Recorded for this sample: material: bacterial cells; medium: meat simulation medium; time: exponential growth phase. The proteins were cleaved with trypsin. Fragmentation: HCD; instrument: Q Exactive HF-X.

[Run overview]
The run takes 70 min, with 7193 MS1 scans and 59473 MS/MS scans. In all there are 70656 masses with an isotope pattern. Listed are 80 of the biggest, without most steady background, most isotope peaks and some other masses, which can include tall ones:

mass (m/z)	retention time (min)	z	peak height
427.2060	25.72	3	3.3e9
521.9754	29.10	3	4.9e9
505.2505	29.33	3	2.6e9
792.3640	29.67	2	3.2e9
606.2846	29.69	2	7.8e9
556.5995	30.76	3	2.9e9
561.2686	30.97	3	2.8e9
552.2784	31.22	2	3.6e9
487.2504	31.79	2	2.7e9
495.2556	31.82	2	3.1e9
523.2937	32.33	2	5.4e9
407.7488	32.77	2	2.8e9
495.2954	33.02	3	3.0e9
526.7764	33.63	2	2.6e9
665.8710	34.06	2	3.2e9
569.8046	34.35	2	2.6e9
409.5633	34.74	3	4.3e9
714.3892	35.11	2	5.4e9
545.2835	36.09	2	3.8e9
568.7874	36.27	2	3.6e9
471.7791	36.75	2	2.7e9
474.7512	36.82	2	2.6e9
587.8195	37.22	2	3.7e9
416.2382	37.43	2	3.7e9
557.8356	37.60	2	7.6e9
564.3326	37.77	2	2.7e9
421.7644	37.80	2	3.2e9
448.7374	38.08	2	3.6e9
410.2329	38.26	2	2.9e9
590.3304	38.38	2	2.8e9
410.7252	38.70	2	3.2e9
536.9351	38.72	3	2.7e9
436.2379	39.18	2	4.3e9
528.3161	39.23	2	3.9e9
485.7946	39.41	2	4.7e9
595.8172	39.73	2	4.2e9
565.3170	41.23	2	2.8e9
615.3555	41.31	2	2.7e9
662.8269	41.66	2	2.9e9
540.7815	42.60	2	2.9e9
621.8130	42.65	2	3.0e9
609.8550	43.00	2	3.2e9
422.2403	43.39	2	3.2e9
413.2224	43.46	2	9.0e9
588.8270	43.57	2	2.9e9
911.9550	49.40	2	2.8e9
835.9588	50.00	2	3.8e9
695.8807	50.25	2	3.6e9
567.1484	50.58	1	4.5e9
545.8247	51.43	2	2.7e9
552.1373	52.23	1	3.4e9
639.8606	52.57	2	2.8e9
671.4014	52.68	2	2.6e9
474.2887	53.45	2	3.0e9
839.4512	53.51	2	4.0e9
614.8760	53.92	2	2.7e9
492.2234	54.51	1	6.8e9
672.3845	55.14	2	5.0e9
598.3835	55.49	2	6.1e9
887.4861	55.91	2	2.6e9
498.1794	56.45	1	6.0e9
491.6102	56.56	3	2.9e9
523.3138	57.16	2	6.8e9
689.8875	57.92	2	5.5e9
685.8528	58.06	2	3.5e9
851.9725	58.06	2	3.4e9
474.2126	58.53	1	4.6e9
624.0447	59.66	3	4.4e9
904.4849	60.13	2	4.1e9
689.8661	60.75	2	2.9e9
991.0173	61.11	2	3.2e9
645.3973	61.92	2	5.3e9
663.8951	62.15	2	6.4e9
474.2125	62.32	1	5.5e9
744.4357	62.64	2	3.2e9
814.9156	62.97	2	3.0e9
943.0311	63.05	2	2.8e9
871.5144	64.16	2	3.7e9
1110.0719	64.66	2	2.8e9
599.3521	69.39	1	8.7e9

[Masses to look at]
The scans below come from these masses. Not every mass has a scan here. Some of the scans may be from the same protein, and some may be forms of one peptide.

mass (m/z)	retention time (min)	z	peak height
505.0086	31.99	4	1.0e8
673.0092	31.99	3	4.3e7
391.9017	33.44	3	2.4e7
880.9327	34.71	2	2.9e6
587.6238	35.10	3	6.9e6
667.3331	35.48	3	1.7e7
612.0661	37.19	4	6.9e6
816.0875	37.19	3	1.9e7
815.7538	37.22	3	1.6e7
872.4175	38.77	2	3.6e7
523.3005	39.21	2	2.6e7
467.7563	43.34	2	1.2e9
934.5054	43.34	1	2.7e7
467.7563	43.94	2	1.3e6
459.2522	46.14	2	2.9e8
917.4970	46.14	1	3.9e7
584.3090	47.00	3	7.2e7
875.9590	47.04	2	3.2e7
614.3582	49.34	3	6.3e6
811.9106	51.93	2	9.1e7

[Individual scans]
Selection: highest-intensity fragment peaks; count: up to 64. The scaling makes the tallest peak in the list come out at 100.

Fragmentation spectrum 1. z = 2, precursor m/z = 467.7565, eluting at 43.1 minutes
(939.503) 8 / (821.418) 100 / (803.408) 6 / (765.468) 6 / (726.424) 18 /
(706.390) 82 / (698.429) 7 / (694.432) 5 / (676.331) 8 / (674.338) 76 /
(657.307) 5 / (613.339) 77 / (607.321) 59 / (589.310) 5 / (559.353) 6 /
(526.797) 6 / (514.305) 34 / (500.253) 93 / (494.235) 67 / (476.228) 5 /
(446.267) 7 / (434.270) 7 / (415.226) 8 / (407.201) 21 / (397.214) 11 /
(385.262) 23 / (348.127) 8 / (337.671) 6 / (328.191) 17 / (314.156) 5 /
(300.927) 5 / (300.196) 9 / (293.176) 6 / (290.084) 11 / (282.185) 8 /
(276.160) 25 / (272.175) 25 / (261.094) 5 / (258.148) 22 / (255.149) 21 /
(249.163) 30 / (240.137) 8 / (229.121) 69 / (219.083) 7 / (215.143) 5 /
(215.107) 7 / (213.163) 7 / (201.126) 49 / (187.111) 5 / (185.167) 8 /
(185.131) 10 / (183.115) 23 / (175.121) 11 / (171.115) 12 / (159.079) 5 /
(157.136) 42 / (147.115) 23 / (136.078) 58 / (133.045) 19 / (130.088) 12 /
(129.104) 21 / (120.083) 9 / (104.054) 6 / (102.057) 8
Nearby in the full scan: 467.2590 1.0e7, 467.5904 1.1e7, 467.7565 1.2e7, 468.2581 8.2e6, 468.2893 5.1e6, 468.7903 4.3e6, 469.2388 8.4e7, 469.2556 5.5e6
What each peak is: 147.115 [y1] | 276.160 [y2] | 407.201 [y3] | 494.235 [y4] | 607.321 [y5] | 706.390 [y6] | 821.418 [y7] | 229.121 [b2] | 328.191 [b3] | 129.104 [y1-H2O] | 130.088 [y1-NH3] | 258.148 [y2-H2O] | 476.228 [y4-H2O] | 589.310 [y5-H2O] | 803.408 [y7-H2O] | 201.126 [a2] | 300.196 [a3] | 185.167 [int(VL-CO)] | 187.111 [int(DV-CO)] | 213.163 [int(VL)] | 215.107 [int(DV)] | 219.083 [int(SM)] | 261.094 [int(ME)] | 348.127 [int(SME)] | 415.226 [int(DVLS)] | 102.057 [imm E] | 104.054 [imm M]
Putative peptide: IDVLSMEK
Assignment confidence: very strong
Probably co-isolated: VREDIIC[Carbamidomethyl]ELPR, charge 3, m/z 467.26; its peaks: 175.121 [y1] | 272.175 [y2] | 385.262 [y3] | 500.253 [b4] | 514.305 [y4] | 613.339 [b5] | 674.338 [y5] | 726.424 [b6]

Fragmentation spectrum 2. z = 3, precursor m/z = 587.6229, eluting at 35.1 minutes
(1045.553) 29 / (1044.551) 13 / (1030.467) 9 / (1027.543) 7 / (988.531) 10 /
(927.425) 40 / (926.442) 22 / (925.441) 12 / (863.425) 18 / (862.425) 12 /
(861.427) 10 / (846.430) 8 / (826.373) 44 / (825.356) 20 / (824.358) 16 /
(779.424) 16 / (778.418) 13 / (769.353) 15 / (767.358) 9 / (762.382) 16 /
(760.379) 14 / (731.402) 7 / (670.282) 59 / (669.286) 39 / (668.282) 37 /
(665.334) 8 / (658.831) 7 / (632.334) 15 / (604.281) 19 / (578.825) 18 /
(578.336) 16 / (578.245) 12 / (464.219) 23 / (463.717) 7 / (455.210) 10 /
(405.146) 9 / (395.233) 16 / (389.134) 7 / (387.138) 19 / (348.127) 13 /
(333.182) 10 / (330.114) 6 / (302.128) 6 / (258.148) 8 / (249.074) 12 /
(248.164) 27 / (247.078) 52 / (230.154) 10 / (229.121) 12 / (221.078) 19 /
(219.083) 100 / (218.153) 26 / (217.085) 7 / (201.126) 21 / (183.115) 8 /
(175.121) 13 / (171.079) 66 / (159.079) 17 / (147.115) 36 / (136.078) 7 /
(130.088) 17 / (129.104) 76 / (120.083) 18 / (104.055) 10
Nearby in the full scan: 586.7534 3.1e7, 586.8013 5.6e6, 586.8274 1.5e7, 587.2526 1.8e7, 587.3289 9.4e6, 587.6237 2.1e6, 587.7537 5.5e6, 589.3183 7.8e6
What each peak is: 147.115 [y1] | 632.334 [y5] | 731.402 [y6] | 846.430 [y7] | 130.088 [y1-NH3] | 826.373 [b7-H2O]
Putative peptide: QDREVTDADVEENIK
Assignment confidence: strong

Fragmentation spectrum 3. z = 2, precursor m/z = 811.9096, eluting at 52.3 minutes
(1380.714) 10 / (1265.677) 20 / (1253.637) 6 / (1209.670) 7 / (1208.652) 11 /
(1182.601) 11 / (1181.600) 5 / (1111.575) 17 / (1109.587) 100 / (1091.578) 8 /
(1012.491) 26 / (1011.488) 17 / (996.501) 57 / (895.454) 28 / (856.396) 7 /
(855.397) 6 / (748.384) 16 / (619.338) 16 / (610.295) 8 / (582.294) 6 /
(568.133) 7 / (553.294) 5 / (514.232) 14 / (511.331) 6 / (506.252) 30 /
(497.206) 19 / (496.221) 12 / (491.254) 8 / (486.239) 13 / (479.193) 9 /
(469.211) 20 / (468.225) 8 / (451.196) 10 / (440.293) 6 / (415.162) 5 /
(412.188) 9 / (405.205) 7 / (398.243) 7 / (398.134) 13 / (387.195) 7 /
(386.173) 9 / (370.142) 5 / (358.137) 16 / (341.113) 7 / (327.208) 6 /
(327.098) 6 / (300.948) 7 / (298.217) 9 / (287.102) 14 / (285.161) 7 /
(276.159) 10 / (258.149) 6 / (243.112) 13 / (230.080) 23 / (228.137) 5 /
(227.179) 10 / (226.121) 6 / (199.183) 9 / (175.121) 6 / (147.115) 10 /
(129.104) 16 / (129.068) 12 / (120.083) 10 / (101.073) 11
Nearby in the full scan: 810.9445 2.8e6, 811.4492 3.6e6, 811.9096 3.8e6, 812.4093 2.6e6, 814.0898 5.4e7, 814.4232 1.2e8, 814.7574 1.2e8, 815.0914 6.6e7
What each peak is: 147.115 [y1] | 276.159 [y2] | 405.205 [y3] | 506.252 [y4] | 619.338 [y5] | 748.384 [y6] | 895.454 [y7] | 996.501 [y8] | 1109.587 [y9] | 1208.652 [y10] | 1265.677 [y11] | 1380.714 [y12] | 129.068 [b2] | 243.112 [b3] | 358.137 [b4] | 415.162 [b5] | 514.232 [b6] | 129.104 [y1-H2O] | 258.149 [y2-H2O] | 387.195 [y3-H2O] | 1091.578 [y9-H2O] | 341.113 [b4-NH3] | 398.134 [b5-NH3] | 496.221 [b6-H2O] | 497.206 [b6-NH3] | 610.295 [b7-NH3] | 101.073 [a2] | 486.239 [a6] | 230.080 [int(ND)] | 287.102 [int(NDG)] | 386.173 [int(NDGV)] | 491.254 [int(LTFE)] | 120.083 [imm F]
Putative peptide: GANDGVLTFEITEEK
Assignment confidence: very strong
Probably co-isolated: LLAAAAVGVTSDTFER, charge 2, m/z 810.95; its peaks: 175.121 [y1] | 227.179 [b2] | 298.217 [b3] | 440.293 [b5] | 511.331 [b6] | 855.397 [y7] | 1011.488 [y9] | 1181.600 [y11]

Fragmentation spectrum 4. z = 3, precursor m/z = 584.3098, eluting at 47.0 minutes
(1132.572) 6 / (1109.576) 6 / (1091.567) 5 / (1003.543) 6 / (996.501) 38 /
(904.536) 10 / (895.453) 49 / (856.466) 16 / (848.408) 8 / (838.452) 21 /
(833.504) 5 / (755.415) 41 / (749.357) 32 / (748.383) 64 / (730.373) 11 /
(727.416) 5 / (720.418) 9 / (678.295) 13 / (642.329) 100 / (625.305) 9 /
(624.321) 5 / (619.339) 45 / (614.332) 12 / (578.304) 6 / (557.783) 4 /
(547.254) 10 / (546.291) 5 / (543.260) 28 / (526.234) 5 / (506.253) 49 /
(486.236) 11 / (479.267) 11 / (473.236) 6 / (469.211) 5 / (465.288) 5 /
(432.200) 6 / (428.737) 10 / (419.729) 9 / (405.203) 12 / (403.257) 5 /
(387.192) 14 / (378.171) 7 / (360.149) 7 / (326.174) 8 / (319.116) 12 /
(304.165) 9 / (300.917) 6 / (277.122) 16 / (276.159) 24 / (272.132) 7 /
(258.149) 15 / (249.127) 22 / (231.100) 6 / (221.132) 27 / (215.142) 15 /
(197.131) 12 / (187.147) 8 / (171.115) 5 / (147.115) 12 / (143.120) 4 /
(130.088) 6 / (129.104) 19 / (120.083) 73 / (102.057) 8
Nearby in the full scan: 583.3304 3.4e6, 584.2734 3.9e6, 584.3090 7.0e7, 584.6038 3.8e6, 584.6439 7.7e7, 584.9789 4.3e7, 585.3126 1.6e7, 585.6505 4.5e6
Against scan 3, this peptide measures about 128.10 Da heavier. Recurring here: that scan's y1, y2, y3, y4, y5, y6, y7 and y8. Shifted by that mass: scan 3's b4 to 486.236 (b5 here), b5 to 543.260 (b6 here), b6 to 642.329 (b7 here).
What each peak is: 147.115 [y1] | 276.159 [y2] | 405.203 [y3] | 506.253 [y4] | 619.339 [y5] | 748.383 [y6] | 895.453 [y7] | 996.501 [y8] | 486.236 [b5] | 543.260 [b6] | 272.132 [b6++] | 642.329 [b7] | 755.415 [b8] | 856.466 [b9] | 428.737 [b9++] | 1003.543 [b10] | 1132.572 [b11] | 129.104 [y1-H2O] | 130.088 [y1-NH3] | 258.149 [y2-H2O] | 387.192 [y3-H2O] | 730.373 [y6-H2O] | 1091.567 [y9-H2O] | 546.291 [y9-H2O++] | 469.211 [b5-NH3] | 526.234 [b6-NH3] | 624.321 [b7-H2O] | 625.305 [b7-NH3] | 838.452 [b9-H2O] | 419.729 [b9-H2O++] | 557.783 [b11-H2O++] | 614.332 [b12-H2O++] | 727.416 [a8] | 578.304 [precursor-H2O+++] | 187.147 [int(LT-CO)] | 197.131 [int(LT-H2O)] | 215.142 [int(LT)] | 221.132 [int(TF-CO)] | 231.100 [int(TE)] | 249.127 [int(TF)] | 277.122 [int(FE)] | 378.171 [int(TFE)] | 102.057 [imm E] | 120.083 [imm F]
Putative peptide: KGANDGVLTFEITEEK
Assignment confidence: very strong

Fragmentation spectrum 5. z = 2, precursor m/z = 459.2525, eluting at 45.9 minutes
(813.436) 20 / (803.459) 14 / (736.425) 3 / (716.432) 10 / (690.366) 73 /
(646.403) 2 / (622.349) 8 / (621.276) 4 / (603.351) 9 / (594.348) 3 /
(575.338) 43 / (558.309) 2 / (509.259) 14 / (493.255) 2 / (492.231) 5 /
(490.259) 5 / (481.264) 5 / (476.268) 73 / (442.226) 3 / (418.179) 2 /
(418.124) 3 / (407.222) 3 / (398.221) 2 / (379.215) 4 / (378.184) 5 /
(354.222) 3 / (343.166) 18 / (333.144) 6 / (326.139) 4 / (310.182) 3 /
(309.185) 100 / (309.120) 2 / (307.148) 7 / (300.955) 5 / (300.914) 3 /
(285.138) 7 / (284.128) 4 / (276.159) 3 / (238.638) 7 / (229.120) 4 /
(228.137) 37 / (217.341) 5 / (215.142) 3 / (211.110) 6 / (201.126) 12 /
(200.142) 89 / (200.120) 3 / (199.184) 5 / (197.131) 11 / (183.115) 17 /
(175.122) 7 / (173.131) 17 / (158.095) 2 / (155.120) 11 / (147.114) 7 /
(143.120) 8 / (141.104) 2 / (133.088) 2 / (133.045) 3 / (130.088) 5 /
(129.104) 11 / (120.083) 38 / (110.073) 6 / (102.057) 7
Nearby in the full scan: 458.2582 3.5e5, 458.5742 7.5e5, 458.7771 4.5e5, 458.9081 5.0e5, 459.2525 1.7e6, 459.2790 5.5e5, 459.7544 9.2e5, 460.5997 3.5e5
What each peak is: 175.122 [y1] | 379.215 [y3] | 476.268 [y4] | 238.638 [y4++] | 575.338 [y5] | 690.366 [y6] | 803.459 [y7] | 228.137 [b2] | 343.166 [b3] | 158.095 [y1-NH3] | 558.309 [y5-NH3] | 211.110 [b2-NH3] | 326.139 [b3-NH3] | 200.142 [a2] | 197.131 [int(VP)] | 201.126 [int(LD-CO)] | 229.120 [int(LD)] | 120.083 [imm F]
Putative peptide: NLDVPGFR
Assignment confidence: very strong

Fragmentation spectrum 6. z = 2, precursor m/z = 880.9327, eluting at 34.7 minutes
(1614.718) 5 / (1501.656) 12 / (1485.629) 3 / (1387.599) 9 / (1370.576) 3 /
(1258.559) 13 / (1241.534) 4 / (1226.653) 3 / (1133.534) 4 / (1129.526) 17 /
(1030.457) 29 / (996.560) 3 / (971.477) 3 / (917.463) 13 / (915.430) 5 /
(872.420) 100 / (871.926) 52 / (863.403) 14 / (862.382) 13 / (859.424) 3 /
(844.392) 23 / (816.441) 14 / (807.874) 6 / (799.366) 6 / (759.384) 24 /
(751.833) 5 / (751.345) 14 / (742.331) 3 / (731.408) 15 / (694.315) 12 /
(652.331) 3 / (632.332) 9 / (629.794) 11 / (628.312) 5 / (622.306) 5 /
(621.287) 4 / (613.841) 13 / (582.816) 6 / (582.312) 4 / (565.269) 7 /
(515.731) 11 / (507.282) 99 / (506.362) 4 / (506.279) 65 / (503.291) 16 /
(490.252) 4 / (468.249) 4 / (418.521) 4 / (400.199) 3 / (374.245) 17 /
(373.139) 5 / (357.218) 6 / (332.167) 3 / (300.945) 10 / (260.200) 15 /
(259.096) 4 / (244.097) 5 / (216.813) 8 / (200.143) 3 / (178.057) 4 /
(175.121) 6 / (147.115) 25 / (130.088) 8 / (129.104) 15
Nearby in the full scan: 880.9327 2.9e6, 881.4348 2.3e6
The same neutral mass as scan 2, at another charge and at about the same time. Shared peaks include that scan's y1, y5 and y6.
What each peak is: 147.115 [y1] | 260.200 [y2] | 374.245 [y3] | 503.291 [y4] | 632.332 [y5] | 731.408 [y6] | 917.463 [y8] | 1133.534 [y10] | 759.384 [y13++] | 244.097 [b2] | 400.199 [b3] | 628.312 [b5] | 844.392 [b7] | 915.430 [b8] | 1030.457 [b9] | 515.731 [b9++] | 1129.526 [b10] | 565.269 [b10++] | 1258.559 [b11] | 629.794 [b11++] | 1387.599 [b12] | 694.315 [b12++] | 1501.656 [b13] | 751.345 [b13++] | 1614.718 [b14] | 807.874 [b14++] | 129.104 [y1-H2O] | 130.088 [y1-NH3] | 357.218 [y3-NH3] | 1241.534 [b11-NH3] | 1370.576 [b12-NH3] | 742.331 [b13-H2O++] | 799.366 [b14-NH3++] | 871.926 [precursor-H2O++] | 872.420 [precursor-NH3++] | 259.096 [int(EE)] | 373.139 [int(EEN)]
Putative peptide: QDREVTDADVEENIK
Assignment confidence: very strong

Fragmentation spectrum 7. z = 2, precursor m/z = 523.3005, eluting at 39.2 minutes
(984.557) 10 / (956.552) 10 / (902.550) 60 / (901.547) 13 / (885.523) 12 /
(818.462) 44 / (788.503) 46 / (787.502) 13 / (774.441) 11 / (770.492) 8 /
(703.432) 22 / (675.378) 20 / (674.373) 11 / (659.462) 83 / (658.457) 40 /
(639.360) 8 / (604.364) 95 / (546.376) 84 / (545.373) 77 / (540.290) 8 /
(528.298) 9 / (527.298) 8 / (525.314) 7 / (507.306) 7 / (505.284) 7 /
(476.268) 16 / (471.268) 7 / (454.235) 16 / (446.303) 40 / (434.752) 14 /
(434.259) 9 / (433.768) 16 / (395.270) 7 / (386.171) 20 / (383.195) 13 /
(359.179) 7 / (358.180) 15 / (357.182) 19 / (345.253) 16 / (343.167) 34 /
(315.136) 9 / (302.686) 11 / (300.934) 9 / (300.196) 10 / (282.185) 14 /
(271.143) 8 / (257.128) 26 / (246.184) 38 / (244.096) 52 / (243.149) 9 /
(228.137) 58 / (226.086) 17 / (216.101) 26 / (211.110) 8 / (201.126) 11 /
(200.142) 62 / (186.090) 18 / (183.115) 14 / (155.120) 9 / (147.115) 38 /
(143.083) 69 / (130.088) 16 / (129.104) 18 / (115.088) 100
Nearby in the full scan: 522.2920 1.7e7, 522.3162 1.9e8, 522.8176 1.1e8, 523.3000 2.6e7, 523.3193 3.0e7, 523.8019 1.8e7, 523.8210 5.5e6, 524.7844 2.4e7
Compared with scan 5, the neutral mass is about 128.10 Da heavier. Recurring here: that scan's b2 and b3. Moved by the same mass, divided by the ion's charge: scan 5's y3 to 507.306 (y4 here), y4 to 604.364 (y5 here), y4++ to 302.686 (y5++ here), y5 to 703.432 (y6 here), y6 to 818.462 (y7 here).
What each peak is: 147.115 [y1] | 507.306 [y4] | 604.364 [y5] | 302.686 [y5++] | 703.432 [y6] | 818.462 [y7] | 228.137 [b2] | 343.167 [b3] | 129.104 [y1-H2O] | 130.088 [y1-NH3] | 211.110 [b2-NH3] | 200.142 [a2]
Putative peptide: NLDVPGFRK
Assignment confidence: very strong
Probably co-isolated: AANEIVTVVK, charge 2, m/z 522.32; its peaks: 143.083 [b2] | 246.184 [y2] | 257.128 [b3] | 345.253 [y3] | 386.171 [b4] | 446.303 [y4] | 545.373 [y5] | 658.457 [y6] | 787.502 [y7] | 901.547 [y8]

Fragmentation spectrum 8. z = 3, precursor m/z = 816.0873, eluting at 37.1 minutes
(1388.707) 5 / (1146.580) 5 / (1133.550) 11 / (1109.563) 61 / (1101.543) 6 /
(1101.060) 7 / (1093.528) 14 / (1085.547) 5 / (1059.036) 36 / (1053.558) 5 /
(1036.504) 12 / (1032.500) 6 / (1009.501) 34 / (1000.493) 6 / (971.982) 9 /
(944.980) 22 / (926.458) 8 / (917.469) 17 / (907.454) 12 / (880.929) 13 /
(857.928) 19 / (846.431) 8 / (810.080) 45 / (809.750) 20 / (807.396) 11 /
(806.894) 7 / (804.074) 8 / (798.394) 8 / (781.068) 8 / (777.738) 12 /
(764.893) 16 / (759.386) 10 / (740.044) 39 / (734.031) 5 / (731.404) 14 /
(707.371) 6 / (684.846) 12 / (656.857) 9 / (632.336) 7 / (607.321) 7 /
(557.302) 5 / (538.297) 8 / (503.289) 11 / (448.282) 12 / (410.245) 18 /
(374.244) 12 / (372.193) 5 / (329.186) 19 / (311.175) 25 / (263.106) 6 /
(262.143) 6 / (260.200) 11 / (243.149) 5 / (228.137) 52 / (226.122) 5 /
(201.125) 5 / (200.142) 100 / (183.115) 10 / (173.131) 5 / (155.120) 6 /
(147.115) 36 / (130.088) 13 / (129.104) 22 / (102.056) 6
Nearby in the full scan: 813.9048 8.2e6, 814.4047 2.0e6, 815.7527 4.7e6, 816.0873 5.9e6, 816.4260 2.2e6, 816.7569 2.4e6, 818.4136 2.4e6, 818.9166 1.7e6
What each peak is: 147.115 [y1] | 260.200 [y2] | 374.244 [y3] | 503.289 [y4] | 632.336 [y5] | 731.404 [y6] | 846.431 [y7] | 917.469 [y8] | 1032.500 [y9] | 1133.550 [y10] | 759.386 [y13++] | 880.929 [y15++] | 944.980 [y16++] | 1009.501 [y17++] | 1059.036 [y18++] | 1109.563 [y19++] | 740.044 [y19+++] | 777.738 [y20+++] | 228.137 [b2] | 329.186 [b3] | 557.302 [b5] | 607.321 [b10++] | 656.857 [b11++] | 764.893 [b13++] | 857.928 [b15++] | 907.454 [b16++] | 971.982 [b17++] | 1036.504 [b18++] | 1093.528 [b19++] | 129.104 [y1-H2O] | 130.088 [y1-NH3] | 1000.493 [y17-H2O++] | 311.175 [b3-H2O] | 410.245 [b4-H2O] | 200.142 [a2] | 809.750 [precursor-H2O+++] | 810.080 [precursor-NH3+++] | 173.131 [int(TV-CO)] | 183.115 [int(TV-H2O)] | 201.125 [int(TV)] | 372.193 [int(KQD)] | 102.056 [imm E]
Putative peptide: NLTVEKQDREVTDADVEENIK via the M+1 peak
Assignment confidence: very strong

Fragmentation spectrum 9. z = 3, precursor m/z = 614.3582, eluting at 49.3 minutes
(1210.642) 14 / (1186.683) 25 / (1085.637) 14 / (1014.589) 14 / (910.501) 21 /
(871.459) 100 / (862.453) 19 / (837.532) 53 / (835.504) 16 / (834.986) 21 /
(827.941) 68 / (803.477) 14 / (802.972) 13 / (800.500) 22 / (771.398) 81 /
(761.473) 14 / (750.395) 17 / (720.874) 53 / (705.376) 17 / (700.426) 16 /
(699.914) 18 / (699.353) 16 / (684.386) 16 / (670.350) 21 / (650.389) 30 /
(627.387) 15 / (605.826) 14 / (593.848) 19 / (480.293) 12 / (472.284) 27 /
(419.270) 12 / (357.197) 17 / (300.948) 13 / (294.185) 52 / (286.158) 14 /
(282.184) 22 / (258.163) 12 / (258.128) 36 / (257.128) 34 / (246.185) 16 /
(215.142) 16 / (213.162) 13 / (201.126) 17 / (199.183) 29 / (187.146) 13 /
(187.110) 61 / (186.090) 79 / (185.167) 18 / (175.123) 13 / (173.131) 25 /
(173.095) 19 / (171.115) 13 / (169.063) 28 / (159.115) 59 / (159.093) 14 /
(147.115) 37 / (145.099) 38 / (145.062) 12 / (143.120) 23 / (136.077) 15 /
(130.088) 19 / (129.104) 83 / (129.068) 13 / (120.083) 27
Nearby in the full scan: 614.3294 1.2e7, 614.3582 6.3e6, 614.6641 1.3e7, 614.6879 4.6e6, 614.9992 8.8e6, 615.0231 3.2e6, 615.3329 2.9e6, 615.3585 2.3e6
What each peak is: 147.115 [y1] | 246.185 [y2] | 472.284 [y4] | 800.500 [y7] | 1014.589 [y9] | 1085.637 [y10] | 1186.683 [y11] | 593.848 [y11++] | 650.389 [y12++] | 186.090 [b2] | 257.128 [b3] | 129.104 [y1-H2O] | 130.088 [y1-NH3] | 169.063 [b2-NH3] | 357.197 [int(AWV)] | 159.093 [imm W]
Putative peptide: GQAWVITADVTVKPEVK
Assignment confidence: strong

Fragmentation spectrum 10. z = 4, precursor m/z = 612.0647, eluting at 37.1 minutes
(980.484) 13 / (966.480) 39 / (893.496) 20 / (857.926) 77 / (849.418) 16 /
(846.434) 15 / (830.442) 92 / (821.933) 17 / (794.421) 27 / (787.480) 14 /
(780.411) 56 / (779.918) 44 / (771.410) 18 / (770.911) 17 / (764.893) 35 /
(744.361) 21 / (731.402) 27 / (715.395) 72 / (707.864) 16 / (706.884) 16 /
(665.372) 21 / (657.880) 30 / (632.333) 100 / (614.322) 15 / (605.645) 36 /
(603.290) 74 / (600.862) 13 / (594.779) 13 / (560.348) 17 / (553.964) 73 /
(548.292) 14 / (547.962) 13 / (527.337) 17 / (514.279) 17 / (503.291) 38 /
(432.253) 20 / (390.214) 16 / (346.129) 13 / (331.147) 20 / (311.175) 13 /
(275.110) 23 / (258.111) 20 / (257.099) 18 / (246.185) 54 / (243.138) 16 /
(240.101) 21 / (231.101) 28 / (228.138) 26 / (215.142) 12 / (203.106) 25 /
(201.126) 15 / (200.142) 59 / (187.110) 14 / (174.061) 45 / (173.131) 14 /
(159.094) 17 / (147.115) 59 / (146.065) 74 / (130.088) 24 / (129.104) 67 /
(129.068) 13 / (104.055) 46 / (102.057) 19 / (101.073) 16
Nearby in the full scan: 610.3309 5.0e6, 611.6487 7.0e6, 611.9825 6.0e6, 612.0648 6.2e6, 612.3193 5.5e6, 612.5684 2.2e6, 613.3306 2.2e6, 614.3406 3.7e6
Compared with scan 6, the neutral mass is about 684.38 Da heavier. Recurring here: that scan's y1, y4, y5 and y6. Shifted by that mass, divided by the ion's charge: scan 6's b9++ to 857.926 (b15++ here).
What each peak is: 147.115 [y1] | 503.291 [y4] | 632.333 [y5] | 731.402 [y6] | 846.434 [y7] | 228.138 [b2] | 764.893 [b13++] | 857.926 [b15++] | 129.104 [y1-H2O] | 130.088 [y1-NH3] | 614.322 [y5-H2O] | 311.175 [b3-H2O] | 849.418 [b15-NH3++] | 200.142 [a2] | 101.073 [imm Q] | 102.057 [imm E]
Putative peptide: NLTVEKQDREVTDADVEENIK
Assignment confidence: strong

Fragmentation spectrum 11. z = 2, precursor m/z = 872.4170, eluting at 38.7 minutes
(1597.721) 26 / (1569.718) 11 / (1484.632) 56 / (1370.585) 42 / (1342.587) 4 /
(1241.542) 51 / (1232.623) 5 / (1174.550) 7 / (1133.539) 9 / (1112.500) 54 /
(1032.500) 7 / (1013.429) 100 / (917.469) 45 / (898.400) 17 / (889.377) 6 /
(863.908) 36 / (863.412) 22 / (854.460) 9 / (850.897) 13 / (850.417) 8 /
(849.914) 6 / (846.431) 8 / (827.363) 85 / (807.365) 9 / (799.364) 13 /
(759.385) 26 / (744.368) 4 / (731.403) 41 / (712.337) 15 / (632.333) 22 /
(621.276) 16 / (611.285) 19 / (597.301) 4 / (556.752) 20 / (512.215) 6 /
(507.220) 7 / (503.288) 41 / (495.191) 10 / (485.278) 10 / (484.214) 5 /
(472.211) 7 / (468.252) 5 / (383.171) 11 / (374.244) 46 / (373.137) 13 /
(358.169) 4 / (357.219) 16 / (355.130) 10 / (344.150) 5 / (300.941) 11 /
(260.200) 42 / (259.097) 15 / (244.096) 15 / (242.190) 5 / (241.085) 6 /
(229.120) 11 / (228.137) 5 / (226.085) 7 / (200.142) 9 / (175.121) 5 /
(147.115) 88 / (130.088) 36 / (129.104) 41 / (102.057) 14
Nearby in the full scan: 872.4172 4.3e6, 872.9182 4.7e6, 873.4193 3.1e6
Relative to scan 2, this peptide measures about 17.03 Da lighter. Recurring here: scan 2's y1, y5, y6 and y7.
What each peak is: 147.115 [y1] | 260.200 [y2] | 374.244 [y3] | 503.288 [y4] | 632.333 [y5] | 731.403 [y6] | 846.431 [y7] | 917.469 [y8] | 1032.500 [y9] | 1133.539 [y10] | 1232.623 [y11] | 759.385 [y13++] | 383.171 [b3] | 512.215 [b4] | 611.285 [b5] | 712.337 [b6] | 827.363 [b7] | 898.400 [b8] | 1013.429 [b9] | 507.220 [b9++] | 1112.500 [b10] | 556.752 [b10++] | 1241.542 [b11] | 621.276 [b11++] | 1370.585 [b12] | 1484.632 [b13] | 1597.721 [b14] | 799.364 [b14++] | 129.104 [y1-H2O] | 130.088 [y1-NH3] | 242.190 [y2-H2O] | 357.219 [y3-NH3] | 485.278 [y4-H2O] | 495.191 [b4-NH3] | 1342.587 [a12] | 1569.718 [a14] | 863.412 [precursor-H2O++] | 863.908 [precursor-NH3++] | 200.142 [int(NI-CO)] | 226.085 [int(EN-H2O)] | 228.137 [int(NI)] | 229.120 [int(EV)] | 241.085 [int(EE-H2O)] | 244.096 [int(EN)] | 259.097 [int(EE)] | 344.150 [int(DVE)] | 355.130 [int(EEN-H2O)] | 373.137 [int(EEN)] | 472.211 [int(VEEN)] | 102.057 [imm E]
Putative peptide: [Gln->pyro-Glu]-QDREVTDADVEENIK
Assignment confidence: very strong

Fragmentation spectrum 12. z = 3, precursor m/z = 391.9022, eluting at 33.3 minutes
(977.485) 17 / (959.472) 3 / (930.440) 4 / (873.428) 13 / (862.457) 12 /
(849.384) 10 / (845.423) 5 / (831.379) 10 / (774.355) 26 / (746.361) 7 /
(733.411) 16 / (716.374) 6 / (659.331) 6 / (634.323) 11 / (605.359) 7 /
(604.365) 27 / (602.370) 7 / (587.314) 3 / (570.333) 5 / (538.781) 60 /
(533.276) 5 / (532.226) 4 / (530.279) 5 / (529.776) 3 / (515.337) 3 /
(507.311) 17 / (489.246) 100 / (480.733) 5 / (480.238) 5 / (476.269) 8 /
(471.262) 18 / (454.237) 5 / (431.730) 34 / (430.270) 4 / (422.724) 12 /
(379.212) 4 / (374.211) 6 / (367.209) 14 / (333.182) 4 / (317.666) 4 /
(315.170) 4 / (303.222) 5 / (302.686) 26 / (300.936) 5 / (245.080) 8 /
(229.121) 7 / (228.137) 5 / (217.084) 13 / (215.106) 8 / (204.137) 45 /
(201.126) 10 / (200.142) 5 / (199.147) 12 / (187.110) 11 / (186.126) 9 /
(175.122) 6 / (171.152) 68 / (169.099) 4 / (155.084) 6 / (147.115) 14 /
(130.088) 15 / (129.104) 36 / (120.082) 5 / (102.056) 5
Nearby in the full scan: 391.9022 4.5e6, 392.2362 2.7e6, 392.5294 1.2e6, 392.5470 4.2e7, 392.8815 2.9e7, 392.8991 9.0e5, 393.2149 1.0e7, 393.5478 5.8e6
Against scan 7, the neutral mass is about 128.10 Da heavier. Shared peaks include that scan's y1, y4, y5 and y5++. Moved by the same mass: scan 7's b3 to 471.262 (b4 here).
What each peak is: 147.115 [y1] | 303.222 [y2] | 507.311 [y4] | 604.365 [y5] | 302.686 [y5++] | 471.262 [b4] | 570.333 [b5] | 129.104 [y1-H2O] | 130.088 [y1-NH3] | 454.237 [b4-NH3] | 120.082 [imm F]
Putative peptide: KNLDVPGFRK
Assignment confidence: strong
Probably co-isolated: VVDEMRLEGK, charge 3, m/z 392.55; its peaks: 199.147 [b2] | 204.137 [y2] | 333.182 [y3] | 602.370 [y5] | 733.411 [y6] | 862.457 [y7] | 977.485 [y8]

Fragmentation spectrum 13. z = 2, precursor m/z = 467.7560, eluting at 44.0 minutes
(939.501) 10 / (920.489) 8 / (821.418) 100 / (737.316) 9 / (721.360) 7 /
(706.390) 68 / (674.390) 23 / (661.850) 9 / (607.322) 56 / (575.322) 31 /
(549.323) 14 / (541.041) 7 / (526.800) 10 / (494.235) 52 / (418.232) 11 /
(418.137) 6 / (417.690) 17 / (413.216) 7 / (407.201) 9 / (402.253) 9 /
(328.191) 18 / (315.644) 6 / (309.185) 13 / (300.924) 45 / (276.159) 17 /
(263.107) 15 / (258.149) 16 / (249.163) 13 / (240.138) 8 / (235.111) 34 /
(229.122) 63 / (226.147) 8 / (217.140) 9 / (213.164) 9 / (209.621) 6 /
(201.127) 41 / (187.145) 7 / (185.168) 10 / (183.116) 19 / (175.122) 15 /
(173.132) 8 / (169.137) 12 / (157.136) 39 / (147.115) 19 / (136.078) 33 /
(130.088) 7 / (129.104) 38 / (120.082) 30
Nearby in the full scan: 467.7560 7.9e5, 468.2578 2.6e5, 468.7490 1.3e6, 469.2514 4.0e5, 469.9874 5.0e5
Same precursor as scan 1. The peaks in common include that scan's b3, y1, y2, y3, y4, y5, y6 and y7.
What each peak is: 147.115 [y1] | 276.159 [y2] | 407.201 [y3] | 494.235 [y4] | 607.322 [y5] | 706.390 [y6] | 821.418 [y7] | 229.122 [b2] | 328.191 [b3] | 129.104 [y1-H2O] | 130.088 [y1-NH3] | 258.149 [y2-H2O] | 201.127 [a2] | 185.168 [int(VL-CO)] | 213.164 [int(VL)]
Putative peptide: IDVLSMEK
Assignment confidence: very strong

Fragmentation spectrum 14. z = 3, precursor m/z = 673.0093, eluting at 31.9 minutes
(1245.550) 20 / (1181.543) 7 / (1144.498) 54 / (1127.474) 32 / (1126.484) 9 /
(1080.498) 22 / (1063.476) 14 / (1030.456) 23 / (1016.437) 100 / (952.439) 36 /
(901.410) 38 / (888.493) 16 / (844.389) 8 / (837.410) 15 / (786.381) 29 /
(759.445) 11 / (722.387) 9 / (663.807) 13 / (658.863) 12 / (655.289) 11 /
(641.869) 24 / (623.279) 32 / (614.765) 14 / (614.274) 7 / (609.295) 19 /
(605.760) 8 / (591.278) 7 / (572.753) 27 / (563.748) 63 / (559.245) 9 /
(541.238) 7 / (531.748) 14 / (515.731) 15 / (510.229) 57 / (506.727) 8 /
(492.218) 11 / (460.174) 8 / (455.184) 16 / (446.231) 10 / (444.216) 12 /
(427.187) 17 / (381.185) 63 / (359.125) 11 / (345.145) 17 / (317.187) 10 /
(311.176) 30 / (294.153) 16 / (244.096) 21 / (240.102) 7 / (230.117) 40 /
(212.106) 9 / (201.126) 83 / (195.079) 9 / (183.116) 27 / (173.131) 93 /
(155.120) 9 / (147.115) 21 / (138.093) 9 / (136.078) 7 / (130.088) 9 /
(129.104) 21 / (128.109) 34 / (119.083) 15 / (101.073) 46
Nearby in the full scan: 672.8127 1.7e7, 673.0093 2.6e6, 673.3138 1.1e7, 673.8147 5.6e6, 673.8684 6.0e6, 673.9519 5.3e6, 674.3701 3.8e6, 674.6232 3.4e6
Relative to scan 6, this peptide measures about 256.16 Da heavier. Recurring here: that scan's b2, b7, b9, b9++ and y1. Moved by the same mass: that scan's y4 to 759.445 (y6 here), y5 to 888.493 (y7 here).
What each peak is: 147.115 [y1] | 138.093 [y2++] | 759.445 [y6] | 888.493 [y7] | 244.096 [b2] | 844.389 [b7] | 1030.456 [b9] | 515.731 [b9++] | 129.104 [y1-H2O] | 130.088 [y1-NH3] | 506.727 [b9-H2O++] | 101.073 [a1]
Putative peptide: QDREVTDADVEENIKQK
Assignment confidence: strong

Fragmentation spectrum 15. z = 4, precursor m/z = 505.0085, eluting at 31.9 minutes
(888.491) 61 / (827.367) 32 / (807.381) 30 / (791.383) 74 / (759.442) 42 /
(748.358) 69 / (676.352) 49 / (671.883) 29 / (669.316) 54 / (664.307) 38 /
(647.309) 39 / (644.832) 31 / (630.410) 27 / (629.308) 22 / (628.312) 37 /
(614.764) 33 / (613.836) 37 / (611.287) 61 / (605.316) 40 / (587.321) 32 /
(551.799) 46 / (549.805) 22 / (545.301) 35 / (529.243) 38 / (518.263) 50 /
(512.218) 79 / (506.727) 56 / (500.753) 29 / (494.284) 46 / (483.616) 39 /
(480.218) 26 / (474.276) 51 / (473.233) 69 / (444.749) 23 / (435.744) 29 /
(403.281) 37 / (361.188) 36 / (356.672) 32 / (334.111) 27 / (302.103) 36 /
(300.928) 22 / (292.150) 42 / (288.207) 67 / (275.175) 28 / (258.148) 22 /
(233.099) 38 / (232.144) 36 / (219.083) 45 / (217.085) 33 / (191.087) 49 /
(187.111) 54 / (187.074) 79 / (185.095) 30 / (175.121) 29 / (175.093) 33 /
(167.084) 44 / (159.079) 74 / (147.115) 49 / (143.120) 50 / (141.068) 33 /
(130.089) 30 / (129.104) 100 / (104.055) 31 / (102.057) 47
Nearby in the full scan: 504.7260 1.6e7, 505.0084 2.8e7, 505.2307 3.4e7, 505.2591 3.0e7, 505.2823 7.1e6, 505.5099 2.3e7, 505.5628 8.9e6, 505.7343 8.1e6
The same neutral mass as scan 14, in a different charge state and at about the same time. Shared peaks include that scan's y1, y6 and y7.
What each peak is: 147.115 [y1] | 275.175 [y2] | 759.442 [y6] | 888.491 [y7] | 444.749 [y7++] | 494.284 [y8++] | 551.799 [y9++] | 587.321 [y10++] | 644.832 [y11++] | 529.243 [b4] | 628.312 [b5] | 129.104 [y1-H2O] | 130.089 [y1-NH3] | 258.148 [y2-NH3] | 435.744 [y7-H2O++] | 512.218 [b4-NH3] | 611.287 [b5-NH3] | 356.672 [b6-NH3++] | 827.367 [b7-NH3] | 506.727 [b9-H2O++] | 500.753 [precursor-NH3++++] | 302.103 [int(DAD)] | 102.057 [imm E]
Putative peptide: QDREVTDADVEENIKQK
Assignment confidence: very strong
Probably co-isolated: M[Oxidation]ADAMIEGR, charge 2, m/z 505.23; its peaks: 175.121 [y1] | 219.083 [b2] | 232.144 [y2] | 334.111 [b3] | 361.188 [y3] | 474.276 [y4] | 605.316 [y5] | 676.352 [y6] | 791.383 [y7]

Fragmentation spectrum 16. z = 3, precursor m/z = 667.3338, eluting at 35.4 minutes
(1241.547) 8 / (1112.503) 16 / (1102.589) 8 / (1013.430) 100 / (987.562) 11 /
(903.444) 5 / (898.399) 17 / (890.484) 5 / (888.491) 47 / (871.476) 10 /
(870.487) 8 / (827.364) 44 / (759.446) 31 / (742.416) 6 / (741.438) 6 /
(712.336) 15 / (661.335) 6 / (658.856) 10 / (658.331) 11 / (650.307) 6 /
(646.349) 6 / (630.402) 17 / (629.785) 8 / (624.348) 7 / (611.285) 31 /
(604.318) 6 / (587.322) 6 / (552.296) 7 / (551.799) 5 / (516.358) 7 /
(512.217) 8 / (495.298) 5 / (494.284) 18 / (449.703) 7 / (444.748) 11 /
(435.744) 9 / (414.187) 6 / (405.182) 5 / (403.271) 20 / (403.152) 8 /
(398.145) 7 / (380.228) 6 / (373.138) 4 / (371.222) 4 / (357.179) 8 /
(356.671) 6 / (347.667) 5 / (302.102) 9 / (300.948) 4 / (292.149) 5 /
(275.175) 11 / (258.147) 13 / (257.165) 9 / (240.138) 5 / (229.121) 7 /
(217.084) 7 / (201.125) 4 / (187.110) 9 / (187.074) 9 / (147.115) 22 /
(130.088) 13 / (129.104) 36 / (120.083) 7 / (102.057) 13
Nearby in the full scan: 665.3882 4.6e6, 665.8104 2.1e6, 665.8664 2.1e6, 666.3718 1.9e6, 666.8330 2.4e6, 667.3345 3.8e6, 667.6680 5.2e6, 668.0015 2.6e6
Against scan 15, the neutral mass is about 17.03 Da lighter. Recurring here: that scan's y1, y2, y6, y7, y7++, y8++, y9++ and y10++. Moved by the same mass: that scan's b4 to 512.217, b5 to 611.285.
What each peak is: 147.115 [y1] | 275.175 [y2] | 403.271 [y3] | 516.358 [y4] | 630.402 [y5] | 759.446 [y6] | 380.228 [y6++] | 888.491 [y7] | 444.748 [y7++] | 987.562 [y8] | 494.284 [y8++] | 1102.589 [y9] | 551.799 [y9++] | 587.322 [y10++] | 512.217 [b4] | 611.285 [b5] | 712.336 [b6] | 356.671 [b6++] | 827.364 [b7] | 414.187 [b7++] | 898.399 [b8] | 449.703 [b8++] | 1013.430 [b9] | 1112.503 [b10] | 1241.547 [b11] | 129.104 [y1-H2O] | 130.088 [y1-NH3] | 257.165 [y2-H2O] | 258.147 [y2-NH3] | 741.438 [y6-H2O] | 742.416 [y6-NH3] | 371.222 [y6-H2O++] | 870.487 [y7-H2O] | 435.744 [y7-H2O++] | 347.667 [b6-H2O++] | 405.182 [b7-H2O++] | 661.335 [precursor-H2O+++] | 187.074 [int(DA)] | 201.125 [int(VT)] | 217.084 [int(TD)] | 229.121 [int(EV)] | 302.102 [int(DAD)] | 373.138 [int(EEN)] | 403.152 [int(TDAD)] | 102.057 [imm E]
Putative peptide: [Gln->pyro-Glu]-QDREVTDADVEENIKQK
Assignment confidence: very strong

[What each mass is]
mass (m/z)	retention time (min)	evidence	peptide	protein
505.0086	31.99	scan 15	QDREVTDADVEENIKQK	tig
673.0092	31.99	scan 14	QDREVTDADVEENIKQK	tig
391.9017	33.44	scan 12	KNLDVPGFRK	tig
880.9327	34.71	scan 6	QDREVTDADVEENIK	tig
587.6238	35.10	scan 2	QDREVTDADVEENIK	tig
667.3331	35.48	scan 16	[Gln->pyro-Glu]-QDREVTDADVEENIKQK	tig
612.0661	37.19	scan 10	NLTVEKQDREVTDADVEENIK	tig
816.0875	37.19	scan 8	NLTVEKQDREVTDADVEENIK via the M+1 peak	tig
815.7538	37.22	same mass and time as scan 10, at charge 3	NLTVEKQDREVTDADVEENIK	tig
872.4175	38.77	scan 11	[Gln->pyro-Glu]-QDREVTDADVEENIK	tig
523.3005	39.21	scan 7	NLDVPGFRK	tig
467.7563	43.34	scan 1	IDVLSMEK	tig
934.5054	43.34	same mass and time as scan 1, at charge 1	IDVLSMEK	tig
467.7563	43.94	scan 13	IDVLSMEK	tig
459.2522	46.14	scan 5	NLDVPGFR	tig
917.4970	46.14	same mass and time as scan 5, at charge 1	NLDVPGFR	tig
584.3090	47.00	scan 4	KGANDGVLTFEITEEK	tig
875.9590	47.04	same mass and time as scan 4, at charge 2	KGANDGVLTFEITEEK	tig
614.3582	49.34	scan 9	GQAWVITADVTVKPEVK	tig
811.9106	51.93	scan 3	GANDGVLTFEITEEK	tig

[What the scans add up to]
- Scans 1, 2, 3, 4, 5, 6, 7, 8, 9, 10, 11, 12, 13, 14, 15 and 16: 10 peptides of Trigger factor (tig, A0A4R9CHU2). These scans cover residues 8-23, 37-46, 93-117 and 123-145 of its 426 residues.